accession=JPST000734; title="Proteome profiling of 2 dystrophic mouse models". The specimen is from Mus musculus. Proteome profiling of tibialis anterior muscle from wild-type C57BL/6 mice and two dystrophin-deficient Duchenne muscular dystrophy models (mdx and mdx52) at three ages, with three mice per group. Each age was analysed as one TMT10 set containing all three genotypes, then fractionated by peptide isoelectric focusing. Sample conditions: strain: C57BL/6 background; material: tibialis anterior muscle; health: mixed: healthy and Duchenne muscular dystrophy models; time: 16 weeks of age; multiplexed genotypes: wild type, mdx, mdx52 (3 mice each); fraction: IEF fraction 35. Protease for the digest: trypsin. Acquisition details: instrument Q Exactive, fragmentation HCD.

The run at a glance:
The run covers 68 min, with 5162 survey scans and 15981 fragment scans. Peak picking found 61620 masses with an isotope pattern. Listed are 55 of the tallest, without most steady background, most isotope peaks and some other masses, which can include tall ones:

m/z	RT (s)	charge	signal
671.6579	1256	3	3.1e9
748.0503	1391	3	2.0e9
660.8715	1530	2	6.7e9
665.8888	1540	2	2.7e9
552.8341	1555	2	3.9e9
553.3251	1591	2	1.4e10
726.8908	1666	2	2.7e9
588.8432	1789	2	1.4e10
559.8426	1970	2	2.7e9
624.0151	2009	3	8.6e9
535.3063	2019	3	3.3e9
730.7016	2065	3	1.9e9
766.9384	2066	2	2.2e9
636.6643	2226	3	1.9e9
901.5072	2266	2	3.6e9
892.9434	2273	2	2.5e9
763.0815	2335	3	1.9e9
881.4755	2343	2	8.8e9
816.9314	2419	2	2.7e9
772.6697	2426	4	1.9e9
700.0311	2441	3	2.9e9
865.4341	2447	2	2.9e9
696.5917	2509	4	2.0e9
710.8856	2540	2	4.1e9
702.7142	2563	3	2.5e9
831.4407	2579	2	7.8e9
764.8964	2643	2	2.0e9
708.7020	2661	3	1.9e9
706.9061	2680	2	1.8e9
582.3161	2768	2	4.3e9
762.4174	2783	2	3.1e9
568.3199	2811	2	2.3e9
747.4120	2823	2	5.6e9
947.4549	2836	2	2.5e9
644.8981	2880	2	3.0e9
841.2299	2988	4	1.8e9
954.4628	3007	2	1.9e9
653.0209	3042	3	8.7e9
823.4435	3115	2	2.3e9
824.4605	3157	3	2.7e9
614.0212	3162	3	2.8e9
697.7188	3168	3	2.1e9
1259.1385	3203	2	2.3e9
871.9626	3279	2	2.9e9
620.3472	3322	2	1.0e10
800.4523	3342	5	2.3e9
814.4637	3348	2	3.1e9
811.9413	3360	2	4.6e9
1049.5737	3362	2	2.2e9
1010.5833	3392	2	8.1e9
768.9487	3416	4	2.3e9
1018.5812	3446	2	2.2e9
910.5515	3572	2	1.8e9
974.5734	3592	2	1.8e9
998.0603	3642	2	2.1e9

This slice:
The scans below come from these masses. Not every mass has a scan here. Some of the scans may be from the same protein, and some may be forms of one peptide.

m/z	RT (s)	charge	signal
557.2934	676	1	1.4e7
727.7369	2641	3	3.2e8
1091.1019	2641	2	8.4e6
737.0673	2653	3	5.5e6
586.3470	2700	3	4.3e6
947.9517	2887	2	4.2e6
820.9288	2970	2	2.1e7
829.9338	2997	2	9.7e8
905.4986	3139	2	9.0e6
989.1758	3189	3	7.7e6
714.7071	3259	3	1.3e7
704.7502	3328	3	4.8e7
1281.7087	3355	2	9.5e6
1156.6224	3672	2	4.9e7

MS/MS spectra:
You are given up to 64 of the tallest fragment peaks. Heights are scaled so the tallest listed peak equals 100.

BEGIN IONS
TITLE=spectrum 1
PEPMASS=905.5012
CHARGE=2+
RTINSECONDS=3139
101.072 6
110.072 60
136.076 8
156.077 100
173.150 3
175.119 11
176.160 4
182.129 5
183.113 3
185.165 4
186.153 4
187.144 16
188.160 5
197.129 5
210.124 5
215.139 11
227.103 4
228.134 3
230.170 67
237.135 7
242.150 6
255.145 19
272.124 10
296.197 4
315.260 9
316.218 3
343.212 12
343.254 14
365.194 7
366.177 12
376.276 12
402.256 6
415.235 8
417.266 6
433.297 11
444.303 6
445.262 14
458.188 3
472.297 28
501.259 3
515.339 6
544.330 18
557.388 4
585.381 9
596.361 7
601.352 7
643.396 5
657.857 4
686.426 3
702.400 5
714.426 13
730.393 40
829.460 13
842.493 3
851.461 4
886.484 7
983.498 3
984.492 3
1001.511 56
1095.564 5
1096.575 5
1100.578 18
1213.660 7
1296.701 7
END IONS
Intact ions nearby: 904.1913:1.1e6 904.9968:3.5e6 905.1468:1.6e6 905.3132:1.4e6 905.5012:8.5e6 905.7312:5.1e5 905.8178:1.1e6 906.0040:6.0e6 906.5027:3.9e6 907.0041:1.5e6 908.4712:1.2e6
Assigned peaks: 156.077 -> y1 +H, 255.145 -> y2 +V, 445.262 -> b2 +(tmt)-NT, 544.330 -> b3 +V, 601.352 -> b4 +G, 730.393 -> b5 +E, 829.460 -> b6 +V, 886.484 -> b7 +G, 1001.511 -> b8 +D, 1100.578 -> b9 +V, 1213.660 -> b10 +I, 237.135 -> y2-H2O, 365.194 -> y3-H2O, 366.177 -> y3-NH3, 983.498 -> b8-H2O, 984.492 -> b8-NH3, 1296.701 -> b11-H2O, 316.218 -> a1, 417.266 -> a2, 702.400 -> a5, 187.144 -> internal IT-CO, 197.129 -> internal IT-H2O, 215.139 -> internal IT, 228.134 -> internal QV, 242.150 -> internal IQ, 272.124 -> internal VGD, 101.072 -> imm(Q), 110.072 -> imm(H), 230.170 -> whole tag
Match: (tmt)-NTVGEVGDVITIQVH
Conf.: 0.99
Not ruled out: none in contention

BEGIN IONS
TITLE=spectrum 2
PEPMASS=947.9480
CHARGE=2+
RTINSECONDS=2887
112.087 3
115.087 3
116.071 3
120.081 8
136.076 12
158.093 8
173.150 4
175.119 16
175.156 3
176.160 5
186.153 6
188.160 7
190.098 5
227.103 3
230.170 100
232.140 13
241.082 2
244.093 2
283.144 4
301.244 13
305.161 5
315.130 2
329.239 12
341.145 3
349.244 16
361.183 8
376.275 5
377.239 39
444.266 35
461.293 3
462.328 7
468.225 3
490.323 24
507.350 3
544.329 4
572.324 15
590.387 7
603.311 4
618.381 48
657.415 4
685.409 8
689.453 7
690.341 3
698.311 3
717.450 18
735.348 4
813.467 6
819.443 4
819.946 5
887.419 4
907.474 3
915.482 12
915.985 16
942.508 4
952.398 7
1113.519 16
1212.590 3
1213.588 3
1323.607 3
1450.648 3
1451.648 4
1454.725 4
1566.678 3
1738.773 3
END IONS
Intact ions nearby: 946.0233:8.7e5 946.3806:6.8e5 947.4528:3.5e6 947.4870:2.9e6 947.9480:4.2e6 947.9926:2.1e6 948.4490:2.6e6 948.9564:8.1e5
Assigned peaks: 175.119 -> y1 +R, 735.348 -> y5, 952.398 -> y7 +GC(cam), 1450.648 -> y11, 329.239 -> b1 +(tmt)-V, 444.266 -> b2 +D, 572.324 -> b3 +Q, 685.409 -> b4 +L, 813.467 -> b5 +Q, 942.508 -> b6 +E, 158.093 -> y1-NH3, 305.161 -> y2-NH3, 468.225 -> y3-NH3, 301.244 -> a1, 544.329 -> a3, 657.415 -> a4, 315.130 -> internal QEG, 112.087 -> imm(R-NH3), 120.081 -> imm(F), 136.076 -> imm(Y), 230.170 -> whole tag, 1451.648 -> y11 13C
Match: (tmt)-VDQLQEGC(cam)SYYFR with an M+1 precursor
Conf.: 0.85
Not ruled out: none in contention

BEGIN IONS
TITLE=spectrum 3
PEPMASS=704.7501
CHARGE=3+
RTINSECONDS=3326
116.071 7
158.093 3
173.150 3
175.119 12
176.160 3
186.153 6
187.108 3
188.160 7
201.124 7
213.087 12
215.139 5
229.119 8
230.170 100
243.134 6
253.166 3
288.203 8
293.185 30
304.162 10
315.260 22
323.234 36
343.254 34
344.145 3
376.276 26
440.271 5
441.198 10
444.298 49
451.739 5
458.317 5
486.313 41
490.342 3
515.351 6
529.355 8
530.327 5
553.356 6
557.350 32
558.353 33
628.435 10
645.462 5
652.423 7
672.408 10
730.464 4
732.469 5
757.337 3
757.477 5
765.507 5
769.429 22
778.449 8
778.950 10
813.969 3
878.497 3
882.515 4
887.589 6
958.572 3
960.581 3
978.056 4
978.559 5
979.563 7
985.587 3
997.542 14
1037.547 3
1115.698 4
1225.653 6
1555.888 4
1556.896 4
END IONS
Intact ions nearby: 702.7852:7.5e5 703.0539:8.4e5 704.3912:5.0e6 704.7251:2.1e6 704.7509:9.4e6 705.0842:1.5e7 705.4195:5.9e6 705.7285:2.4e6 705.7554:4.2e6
Assigned peaks: 376.276 -> y1 +K(tmt), 645.462 -> y3 +LR, 323.234 -> y3(2+), 887.589 -> y5 +LE, 444.298 -> y5(2+), 1115.698 -> y7 +LD, 558.353 -> y7(2+), 672.408 -> y9(2+) +ID, 1555.888 -> y11 +PD, 778.449 -> y11(2+), 813.969 -> y12(2+) +A, 343.254 -> b1 +(tmt)-L, 486.313 -> b2 +E(me), 557.350 -> b3 +A, 769.429 -> b5 +PD, 882.515 -> b6 +I, 997.542 -> b7 +D, 1225.653 -> b9 +LD, 515.351 -> y2-NH3, 628.435 -> y3-NH3, 757.477 -> y4-NH3, 985.587 -> y6-NH3, 315.260 -> a1, 458.317 -> a2, 529.355 -> a3, 201.124 -> internal DI-CO, 213.087 -> internal PD, 215.139 -> internal LE-CO, 229.119 -> internal DI, 243.134 -> internal LE, 344.145 -> internal DID, 441.198 -> internal PDID, 230.170 -> whole tag, 778.950 -> y11(2+) 13C, 1556.896 -> y11 13C
Match: (tmt)-LE(me)APDIDLDLELRK(tmt)
Conf.: 0.90
Not ruled out: none in contention

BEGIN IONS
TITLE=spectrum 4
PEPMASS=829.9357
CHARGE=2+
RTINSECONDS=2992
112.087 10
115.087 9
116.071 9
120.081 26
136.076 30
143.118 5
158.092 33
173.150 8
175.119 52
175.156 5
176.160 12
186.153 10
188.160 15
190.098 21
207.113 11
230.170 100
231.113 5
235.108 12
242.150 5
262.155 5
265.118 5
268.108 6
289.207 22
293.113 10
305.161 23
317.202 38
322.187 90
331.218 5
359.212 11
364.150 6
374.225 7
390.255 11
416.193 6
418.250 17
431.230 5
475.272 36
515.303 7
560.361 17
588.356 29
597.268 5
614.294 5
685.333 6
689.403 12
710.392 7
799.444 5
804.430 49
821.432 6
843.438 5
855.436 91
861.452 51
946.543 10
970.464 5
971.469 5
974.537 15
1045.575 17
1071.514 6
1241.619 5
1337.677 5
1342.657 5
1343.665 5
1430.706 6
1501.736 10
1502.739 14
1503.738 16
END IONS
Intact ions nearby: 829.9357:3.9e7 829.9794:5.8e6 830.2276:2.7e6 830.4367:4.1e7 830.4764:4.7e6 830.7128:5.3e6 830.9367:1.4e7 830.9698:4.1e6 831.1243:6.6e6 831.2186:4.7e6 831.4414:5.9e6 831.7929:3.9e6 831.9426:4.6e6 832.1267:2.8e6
Assigned peaks: 175.119 -> y1 +R, 322.187 -> y2 +F, 614.294 -> y4 +YE, 685.333 -> y5 +A, 855.436 -> y7 +GI, 970.464 -> y8 +D, 1071.514 -> y9 +T, 1241.619 -> y11 +GL, 1342.657 -> y12 +T, 317.202 -> b1 +(tmt)-S, 418.250 -> b2 +T, 475.272 -> b3 +G, 588.356 -> b4 +L, 689.403 -> b5 +T, 804.430 -> b6 +D, 861.452 -> b7 +G, 974.537 -> b8 +I, 1045.575 -> b9 +A, 1337.677 -> b11 +YE, 158.092 -> y1-NH3, 305.161 -> y2-NH3, 597.268 -> y4-NH3, 843.438 -> b7-H2O, 289.207 -> a1, 390.255 -> a2, 560.361 -> a4, 946.543 -> a8, 207.113 -> internal AY-CO, 235.108 -> internal AY, 242.150 -> internal GIA, 265.118 -> internal YE-CO, 293.113 -> internal YE, 364.150 -> internal AYE, 112.087 -> imm(R-NH3), 120.081 -> imm(F), 136.076 -> imm(Y), 230.170 -> whole tag, 971.469 -> y8 13C, 1343.665 -> y12 13C
Match: (tmt)-STGLTDGIAYEFR
Conf.: 0.99
Not ruled out: none in contention

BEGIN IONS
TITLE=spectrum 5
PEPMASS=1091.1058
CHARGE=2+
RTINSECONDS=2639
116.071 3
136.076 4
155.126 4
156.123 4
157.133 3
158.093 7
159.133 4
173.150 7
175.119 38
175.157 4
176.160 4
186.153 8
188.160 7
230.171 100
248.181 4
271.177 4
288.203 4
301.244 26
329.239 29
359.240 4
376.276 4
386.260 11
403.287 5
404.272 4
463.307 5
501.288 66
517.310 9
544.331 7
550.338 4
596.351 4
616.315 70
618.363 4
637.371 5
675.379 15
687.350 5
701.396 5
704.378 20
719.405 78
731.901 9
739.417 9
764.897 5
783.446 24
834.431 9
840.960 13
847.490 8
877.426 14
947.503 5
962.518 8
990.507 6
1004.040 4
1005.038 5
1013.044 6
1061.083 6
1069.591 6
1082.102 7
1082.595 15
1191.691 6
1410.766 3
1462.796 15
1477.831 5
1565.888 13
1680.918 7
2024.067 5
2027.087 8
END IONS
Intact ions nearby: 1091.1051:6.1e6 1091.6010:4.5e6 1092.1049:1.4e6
Assigned peaks: 175.119 -> y1 +R, 288.203 -> y2 +L, 359.240 -> y3 +A, 517.310 -> y5 +GT, 618.363 -> y6 +T, 719.405 -> y7 +T, 834.431 -> y8 +D, 1191.691 -> y9 +K(tmt), 596.351 -> y9(2+), 1565.888 -> y12 +AW(kyn)I, 783.446 -> y12(2+), 1680.918 -> y13 +D, 840.960 -> y13(2+), 329.239 -> b1 +(tmt)-V, 386.260 -> b2 +G, 501.288 -> b3 +D, 616.315 -> b4 +D, 687.350 -> b5 +A, 877.426 -> b6 +W(kyn), 990.507 -> b7 +I, 1462.796 -> b9 +K(tmt)D, 731.901 -> b9(2+), 947.503 -> b14(2+), 1004.040 -> b15(2+) +L, 158.093 -> y1-NH3, 271.177 -> y2-NH3, 701.396 -> y7-H2O, 1477.831 -> y11-NH3, 739.417 -> y11-NH3(2+), 301.244 -> a1, 962.518 -> a7, 1082.102 -> p-H2O(2+), 1082.595 -> p-NH3(2+), 230.171 -> whole tag
Match: (tmt)-VGDDAW(kyn)IK(tmt)DTTGTALR
Conf.: 0.90
Not ruled out: none in contention

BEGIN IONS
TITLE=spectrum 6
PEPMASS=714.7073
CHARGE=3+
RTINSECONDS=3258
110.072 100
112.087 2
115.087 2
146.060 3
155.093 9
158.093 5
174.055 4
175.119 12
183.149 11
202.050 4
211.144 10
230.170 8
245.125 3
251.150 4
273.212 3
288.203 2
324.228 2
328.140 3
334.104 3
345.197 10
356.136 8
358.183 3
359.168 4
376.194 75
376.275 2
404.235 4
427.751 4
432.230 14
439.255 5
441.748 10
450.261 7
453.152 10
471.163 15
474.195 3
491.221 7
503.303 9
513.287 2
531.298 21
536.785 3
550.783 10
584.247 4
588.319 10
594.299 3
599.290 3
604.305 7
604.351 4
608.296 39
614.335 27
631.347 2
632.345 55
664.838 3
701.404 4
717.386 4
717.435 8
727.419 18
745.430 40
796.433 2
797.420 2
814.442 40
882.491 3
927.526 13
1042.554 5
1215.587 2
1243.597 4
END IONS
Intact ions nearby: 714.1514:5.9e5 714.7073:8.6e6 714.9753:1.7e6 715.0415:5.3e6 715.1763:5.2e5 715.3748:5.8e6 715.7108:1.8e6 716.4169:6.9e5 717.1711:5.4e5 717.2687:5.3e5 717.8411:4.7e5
Assigned peaks: 175.119 -> y1 +R, 376.194 -> y4 +GGS, 491.221 -> y5 +D, 604.305 -> y6 +I, 717.386 -> y7 +L, 814.442 -> y8 +P, 927.526 -> y9 +L, 1042.554 -> y10 +D, 345.197 -> b1 +(tmt)-D, 432.230 -> b2 +S, 531.298 -> b3 +V, 632.345 -> b4 +T, 745.430 -> b5 +L, 882.491 -> b6 +H, 441.748 -> b6(2+), 550.783 -> b7(2+) +W(diox), 1215.587 -> b8 +D, 608.296 -> b8(2+), 664.838 -> b9(2+) +L, 158.093 -> y1-NH3, 245.125 -> y2-NH3, 358.183 -> y4-H2O, 359.168 -> y4-NH3, 474.195 -> y5-NH3, 796.433 -> y8-H2O, 797.420 -> y8-NH3, 1243.597 -> y11-NH3, 513.287 -> b3-H2O, 614.335 -> b4-H2O, 727.419 -> b5-H2O, 599.290 -> b8-H2O(2+), 404.235 -> a2, 503.303 -> a3, 604.351 -> a4, 717.435 -> a5, 183.149 -> internal LP-CO, 211.144 -> internal LP, 251.150 -> internal LH, 324.228 -> internal LPL, 328.140 -> internal HW(diox)-CO, 334.104 -> internal W(diox)D, 356.136 -> internal HW(diox), 439.255 -> internal DLPL, 471.163 -> internal HW(diox)D, 584.247 -> internal LHW(diox)D, 110.072 -> imm(H), 112.087 -> imm(R-NH3), 230.170 -> whole tag
Match: (tmt)-DSVTLHW(diox)DLPLIDGGSR
Conf.: 0.90
Not ruled out: none in contention

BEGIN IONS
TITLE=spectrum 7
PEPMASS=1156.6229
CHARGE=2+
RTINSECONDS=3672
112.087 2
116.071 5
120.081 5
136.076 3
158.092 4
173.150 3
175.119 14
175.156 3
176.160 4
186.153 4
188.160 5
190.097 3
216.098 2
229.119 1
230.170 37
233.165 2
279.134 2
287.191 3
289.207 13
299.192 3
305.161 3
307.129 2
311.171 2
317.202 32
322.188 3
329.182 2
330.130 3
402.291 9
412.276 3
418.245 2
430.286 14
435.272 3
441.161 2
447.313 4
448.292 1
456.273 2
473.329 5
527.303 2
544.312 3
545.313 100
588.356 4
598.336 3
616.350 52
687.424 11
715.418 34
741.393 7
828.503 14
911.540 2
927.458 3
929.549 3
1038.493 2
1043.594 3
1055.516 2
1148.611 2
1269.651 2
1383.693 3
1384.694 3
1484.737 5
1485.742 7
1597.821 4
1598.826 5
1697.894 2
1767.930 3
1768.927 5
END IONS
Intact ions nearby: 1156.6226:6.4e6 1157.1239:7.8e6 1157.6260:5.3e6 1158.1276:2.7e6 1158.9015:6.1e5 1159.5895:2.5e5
Assigned peaks: 175.119 -> y1 +R, 322.188 -> y2 +F, 435.272 -> y3 +L, 598.336 -> y4 +Y, 741.393 -> y5 +E(me), 927.458 -> y7 +GE, 1055.516 -> y8 +Q, 1269.651 -> y10 +LT, 1383.693 -> y11 +N, 1484.737 -> y12 +T, 1597.821 -> y13 +I, 1767.930 -> y15 +AV, 317.202 -> b1 +(tmt)-S, 430.286 -> b2 +L, 545.313 -> b3 +D, 616.350 -> b4 +A, 715.418 -> b5 +V, 828.503 -> b6 +I, 929.549 -> b7 +T, 1043.594 -> b8 +N, 158.092 -> y1-NH3, 305.161 -> y2-NH3, 418.245 -> y3-NH3, 1038.493 -> y8-NH3, 412.276 -> b2-H2O, 527.303 -> b3-H2O, 911.540 -> b7-H2O, 1697.894 -> b14-NH3, 289.207 -> a1, 402.291 -> a2, 588.356 -> a4, 687.424 -> a5, 216.098 -> internal TN, 229.119 -> internal LD, 279.134 -> internal E(me)Y-CO, 307.129 -> internal E(me)Y, 311.171 -> internal ITN-H2O, 329.182 -> internal ITN, 330.130 -> internal GEE(me), 112.087 -> imm(R-NH3), 120.081 -> imm(F), 136.076 -> imm(Y), 230.170 -> whole tag, 1384.694 -> y11 13C, 1485.742 -> y12 13C, 1598.826 -> y13 13C, 1768.927 -> y15 13C
Match: (tmt)-SLDAVITNLTQGEE(me)YLFR
Conf.: 0.85
Not ruled out: none in contention

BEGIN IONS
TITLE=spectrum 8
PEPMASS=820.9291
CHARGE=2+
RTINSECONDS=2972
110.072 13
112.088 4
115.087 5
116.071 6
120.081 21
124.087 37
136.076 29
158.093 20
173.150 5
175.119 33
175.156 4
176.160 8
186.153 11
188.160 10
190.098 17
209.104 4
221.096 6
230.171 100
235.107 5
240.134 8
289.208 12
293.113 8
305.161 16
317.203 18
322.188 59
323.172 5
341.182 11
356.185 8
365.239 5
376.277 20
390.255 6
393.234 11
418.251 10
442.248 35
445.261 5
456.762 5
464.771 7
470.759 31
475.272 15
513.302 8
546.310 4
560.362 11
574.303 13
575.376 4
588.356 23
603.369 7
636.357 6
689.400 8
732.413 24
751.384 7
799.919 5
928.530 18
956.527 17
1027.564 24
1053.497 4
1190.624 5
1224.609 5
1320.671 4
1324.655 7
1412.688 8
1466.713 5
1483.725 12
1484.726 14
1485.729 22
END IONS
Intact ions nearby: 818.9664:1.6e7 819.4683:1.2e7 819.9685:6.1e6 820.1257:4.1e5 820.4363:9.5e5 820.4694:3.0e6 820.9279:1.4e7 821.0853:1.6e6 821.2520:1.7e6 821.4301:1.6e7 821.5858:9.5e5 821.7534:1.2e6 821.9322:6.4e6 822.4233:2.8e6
Against scan 4, the neutral mass is about 18.01 Da lighter. The peaks in common include scan 4's b1, b2, b3, b4, b5, y1 and y2. Moved by the same mass: that scan's b8 to 956.527, b9 to 1027.564, y9 to 1053.497, y12 to 1324.655.
Assigned peaks: 175.119 -> y1 +R, 322.188 -> y2 +F, 1053.497 -> y9, 1324.655 -> y12 +TGL, 317.203 -> b1 +(tmt)-S, 418.251 -> b2 +T, 475.272 -> b3 +G, 588.356 -> b4 +L, 689.400 -> b5 +T, 956.527 -> b8 +D(-h2o)GI, 1027.564 -> b9 +A, 1190.624 -> b10 +Y, 158.093 -> y1-NH3, 305.161 -> y2-NH3, 289.208 -> a1, 390.255 -> a2, 560.362 -> a4, 928.530 -> a8, 112.088 -> imm(R-NH3), 120.081 -> imm(F), 136.076 -> imm(Y), 230.171 -> whole tag
Match: (tmt)-STGLTD(-h2o)GIAYEFR
Conf.: 0.85
Not ruled out: none in contention

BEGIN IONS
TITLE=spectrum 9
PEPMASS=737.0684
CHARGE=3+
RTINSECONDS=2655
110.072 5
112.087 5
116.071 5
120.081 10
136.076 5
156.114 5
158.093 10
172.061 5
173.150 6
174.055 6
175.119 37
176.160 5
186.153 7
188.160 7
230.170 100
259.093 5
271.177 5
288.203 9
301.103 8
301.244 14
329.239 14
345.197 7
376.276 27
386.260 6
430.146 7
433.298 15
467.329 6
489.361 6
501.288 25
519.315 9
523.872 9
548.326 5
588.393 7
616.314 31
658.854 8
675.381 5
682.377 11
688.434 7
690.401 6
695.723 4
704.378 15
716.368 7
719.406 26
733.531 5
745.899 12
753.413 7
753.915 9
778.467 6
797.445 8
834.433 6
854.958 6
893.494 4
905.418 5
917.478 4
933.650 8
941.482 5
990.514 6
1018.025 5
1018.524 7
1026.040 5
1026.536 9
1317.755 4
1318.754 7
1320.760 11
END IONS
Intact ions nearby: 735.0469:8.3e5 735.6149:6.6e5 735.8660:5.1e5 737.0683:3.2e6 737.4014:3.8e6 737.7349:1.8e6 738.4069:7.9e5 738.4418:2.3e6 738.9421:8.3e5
Relative to scan 5, this peptide measures about 27.99 Da heavier. The peaks in common include scan 5's b1, b2, b3, b4, y1, y2, y7 and y8. Shifted by that mass, divided by the ion's charge: that scan's b6 to 905.418, b9(2+) to 745.899, y12(2+) to 797.445, y13(2+) to 854.958.
Assigned peaks: 175.119 -> y1 +R, 288.203 -> y2 +L, 719.406 -> y7, 834.433 -> y8 +D, 797.445 -> y12(2+), 854.958 -> y13(2+) +D, 329.239 -> b1 +(tmt)-V, 386.260 -> b2 +G, 501.288 -> b3 +D, 616.314 -> b4 +D, 905.418 -> b6 +AW(diox), 745.899 -> b9(2+) +IK(tmt)D, 158.093 -> y1-NH3, 271.177 -> y2-NH3, 753.413 -> y11-NH3(2+), 301.244 -> a1, 112.087 -> imm(R-NH3), 230.170 -> whole tag, 753.915 -> y11-NH3(2+) 13C
Match: (tmt)-VGDDAW(diox)IK(tmt)DTTGTALR
Conf.: 0.85
Not ruled out: none in contention

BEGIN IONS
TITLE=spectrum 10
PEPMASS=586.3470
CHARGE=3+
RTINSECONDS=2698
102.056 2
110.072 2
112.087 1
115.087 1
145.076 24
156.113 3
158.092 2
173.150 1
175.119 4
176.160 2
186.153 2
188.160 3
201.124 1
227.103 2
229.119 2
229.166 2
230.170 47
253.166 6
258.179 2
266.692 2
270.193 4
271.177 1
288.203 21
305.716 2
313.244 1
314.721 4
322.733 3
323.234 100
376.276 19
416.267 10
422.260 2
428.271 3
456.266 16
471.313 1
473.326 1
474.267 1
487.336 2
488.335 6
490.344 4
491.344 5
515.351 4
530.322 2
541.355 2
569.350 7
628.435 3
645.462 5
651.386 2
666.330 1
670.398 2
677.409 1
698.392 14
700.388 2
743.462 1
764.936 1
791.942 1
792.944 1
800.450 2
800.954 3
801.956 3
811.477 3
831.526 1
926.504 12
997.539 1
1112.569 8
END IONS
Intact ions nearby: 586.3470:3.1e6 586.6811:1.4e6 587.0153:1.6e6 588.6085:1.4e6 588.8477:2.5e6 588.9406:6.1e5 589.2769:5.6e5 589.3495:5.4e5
Assigned peaks: 376.276 -> y1 +K(tmt), 266.692 -> y2(2+) +R, 645.462 -> y3 +L, 323.234 -> y3(2+), 831.526 -> y5 +AD, 416.267 -> y5(2+), 530.322 -> y7(2+) +LD, 651.386 -> y9(2+) +IE, 456.266 -> b2 +(tmt)-PE, 569.350 -> b3 +I, 698.392 -> b4 +E, 811.477 -> b5 +L, 926.504 -> b6 +D, 997.539 -> b7 +A, 1112.569 -> b8 +D, 515.351 -> y2-NH3, 258.179 -> y2-NH3(2+), 628.435 -> y3-NH3, 314.721 -> y3-NH3(2+), 743.462 -> y4-NH3, 428.271 -> a2, 541.355 -> a3, 670.398 -> a4, 201.124 -> internal LD-CO, 229.119 -> internal LD, 270.193 -> internal LR, 102.056 -> imm(E), 112.087 -> imm(R-NH3), 230.170 -> whole tag
Match: (tmt)-PEIELDADLRK(tmt)
Conf.: 0.99
Not ruled out: none in contention

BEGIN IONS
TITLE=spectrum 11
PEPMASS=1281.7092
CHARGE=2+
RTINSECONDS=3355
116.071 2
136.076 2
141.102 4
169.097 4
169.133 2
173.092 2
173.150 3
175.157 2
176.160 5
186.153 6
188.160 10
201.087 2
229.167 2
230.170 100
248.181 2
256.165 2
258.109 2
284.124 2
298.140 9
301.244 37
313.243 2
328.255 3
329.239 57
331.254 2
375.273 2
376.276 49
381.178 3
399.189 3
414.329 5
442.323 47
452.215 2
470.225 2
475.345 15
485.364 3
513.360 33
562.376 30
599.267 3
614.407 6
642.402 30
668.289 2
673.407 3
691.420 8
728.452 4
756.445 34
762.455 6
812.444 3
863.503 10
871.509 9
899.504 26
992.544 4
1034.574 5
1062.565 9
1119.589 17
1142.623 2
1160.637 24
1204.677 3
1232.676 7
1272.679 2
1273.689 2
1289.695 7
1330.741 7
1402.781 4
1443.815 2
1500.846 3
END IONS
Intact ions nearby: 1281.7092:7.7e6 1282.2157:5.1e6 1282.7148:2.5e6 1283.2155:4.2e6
Assigned peaks: 376.276 -> y1 +K(tmt), 475.345 -> y2 +V, 562.376 -> y3 +S, 691.420 -> y4 +E, 762.455 -> y5 +A, 863.503 -> y6 +T, 992.544 -> y7 +E, 1160.637 -> y9 +PA, 1330.741 -> y11 +GL, 1443.815 -> y12 +I, 1500.846 -> y13 +G, 329.239 -> b1 +(tmt)-V, 442.323 -> b2 +L, 513.360 -> b3 +A, 642.402 -> b4 +E, 756.445 -> b5 +N, 899.504 -> b6 +E(me), 1062.565 -> b7 +Y, 1119.589 -> b8 +G, 1232.676 -> b9 +I, 1289.695 -> b10 +G, 1402.781 -> b11 +L, 673.407 -> y4-H2O, 1142.623 -> y9-H2O, 301.244 -> a1, 414.329 -> a2, 485.364 -> a3, 614.407 -> a4, 728.452 -> a5, 871.509 -> a6, 1034.574 -> a7, 1204.677 -> a9, 141.102 -> internal PA-CO, 169.097 -> internal PA, 173.092 -> internal TA, 201.087 -> internal AE, 258.109 -> internal NE(me), 298.140 -> internal PAE, 399.189 -> internal PAET, 470.225 -> internal PAETA, 599.267 -> internal PAETAE, 136.076 -> imm(Y), 230.170 -> whole tag
Match: (tmt)-VLAENE(me)YGIGLPAETAESVK(tmt)
Conf.: 0.90
Not ruled out: none in contention

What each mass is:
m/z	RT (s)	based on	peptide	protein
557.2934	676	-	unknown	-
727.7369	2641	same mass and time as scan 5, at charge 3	(tmt)-VGDDAW(kyn)IK(tmt)DTTGTALR	Ttn
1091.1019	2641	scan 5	(tmt)-VGDDAW(kyn)IK(tmt)DTTGTALR	Ttn
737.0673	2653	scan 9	(tmt)-VGDDAW(diox)IK(tmt)DTTGTALR	Ttn
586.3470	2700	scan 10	(tmt)-PEIELDADLRK(tmt)	Ttn
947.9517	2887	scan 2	(tmt)-VDQLQEGC(cam)SYYFR with an M+1 precursor	Ttn
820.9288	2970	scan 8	(tmt)-STGLTD(-h2o)GIAYEFR	Ttn
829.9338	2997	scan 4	(tmt)-STGLTDGIAYEFR	Ttn
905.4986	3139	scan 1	(tmt)-NTVGEVGDVITIQVH	Ttn
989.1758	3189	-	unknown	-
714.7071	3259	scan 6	(tmt)-DSVTLHW(diox)DLPLIDGGSR	Ttn
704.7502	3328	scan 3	(tmt)-LE(me)APDIDLDLELRK(tmt)	Ttn
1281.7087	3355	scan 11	(tmt)-VLAENE(me)YGIGLPAETAESVK(tmt)	Ttn
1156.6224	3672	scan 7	(tmt)-SLDAVITNLTQGEE(me)YLFR	Ttn

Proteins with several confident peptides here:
- Scans 1, 2, 3, 4, 5, 6, 7, 8, 9, 10 and 11: 9 peptides of Titin (Ttn, A2ASS6). These scans cover residues 22503-22518, 22671-22687, 22931-22945, 23109-23121, 23647-23657, 23801-23833, 24726-24739 and 24974-24991 of its 35213 residues.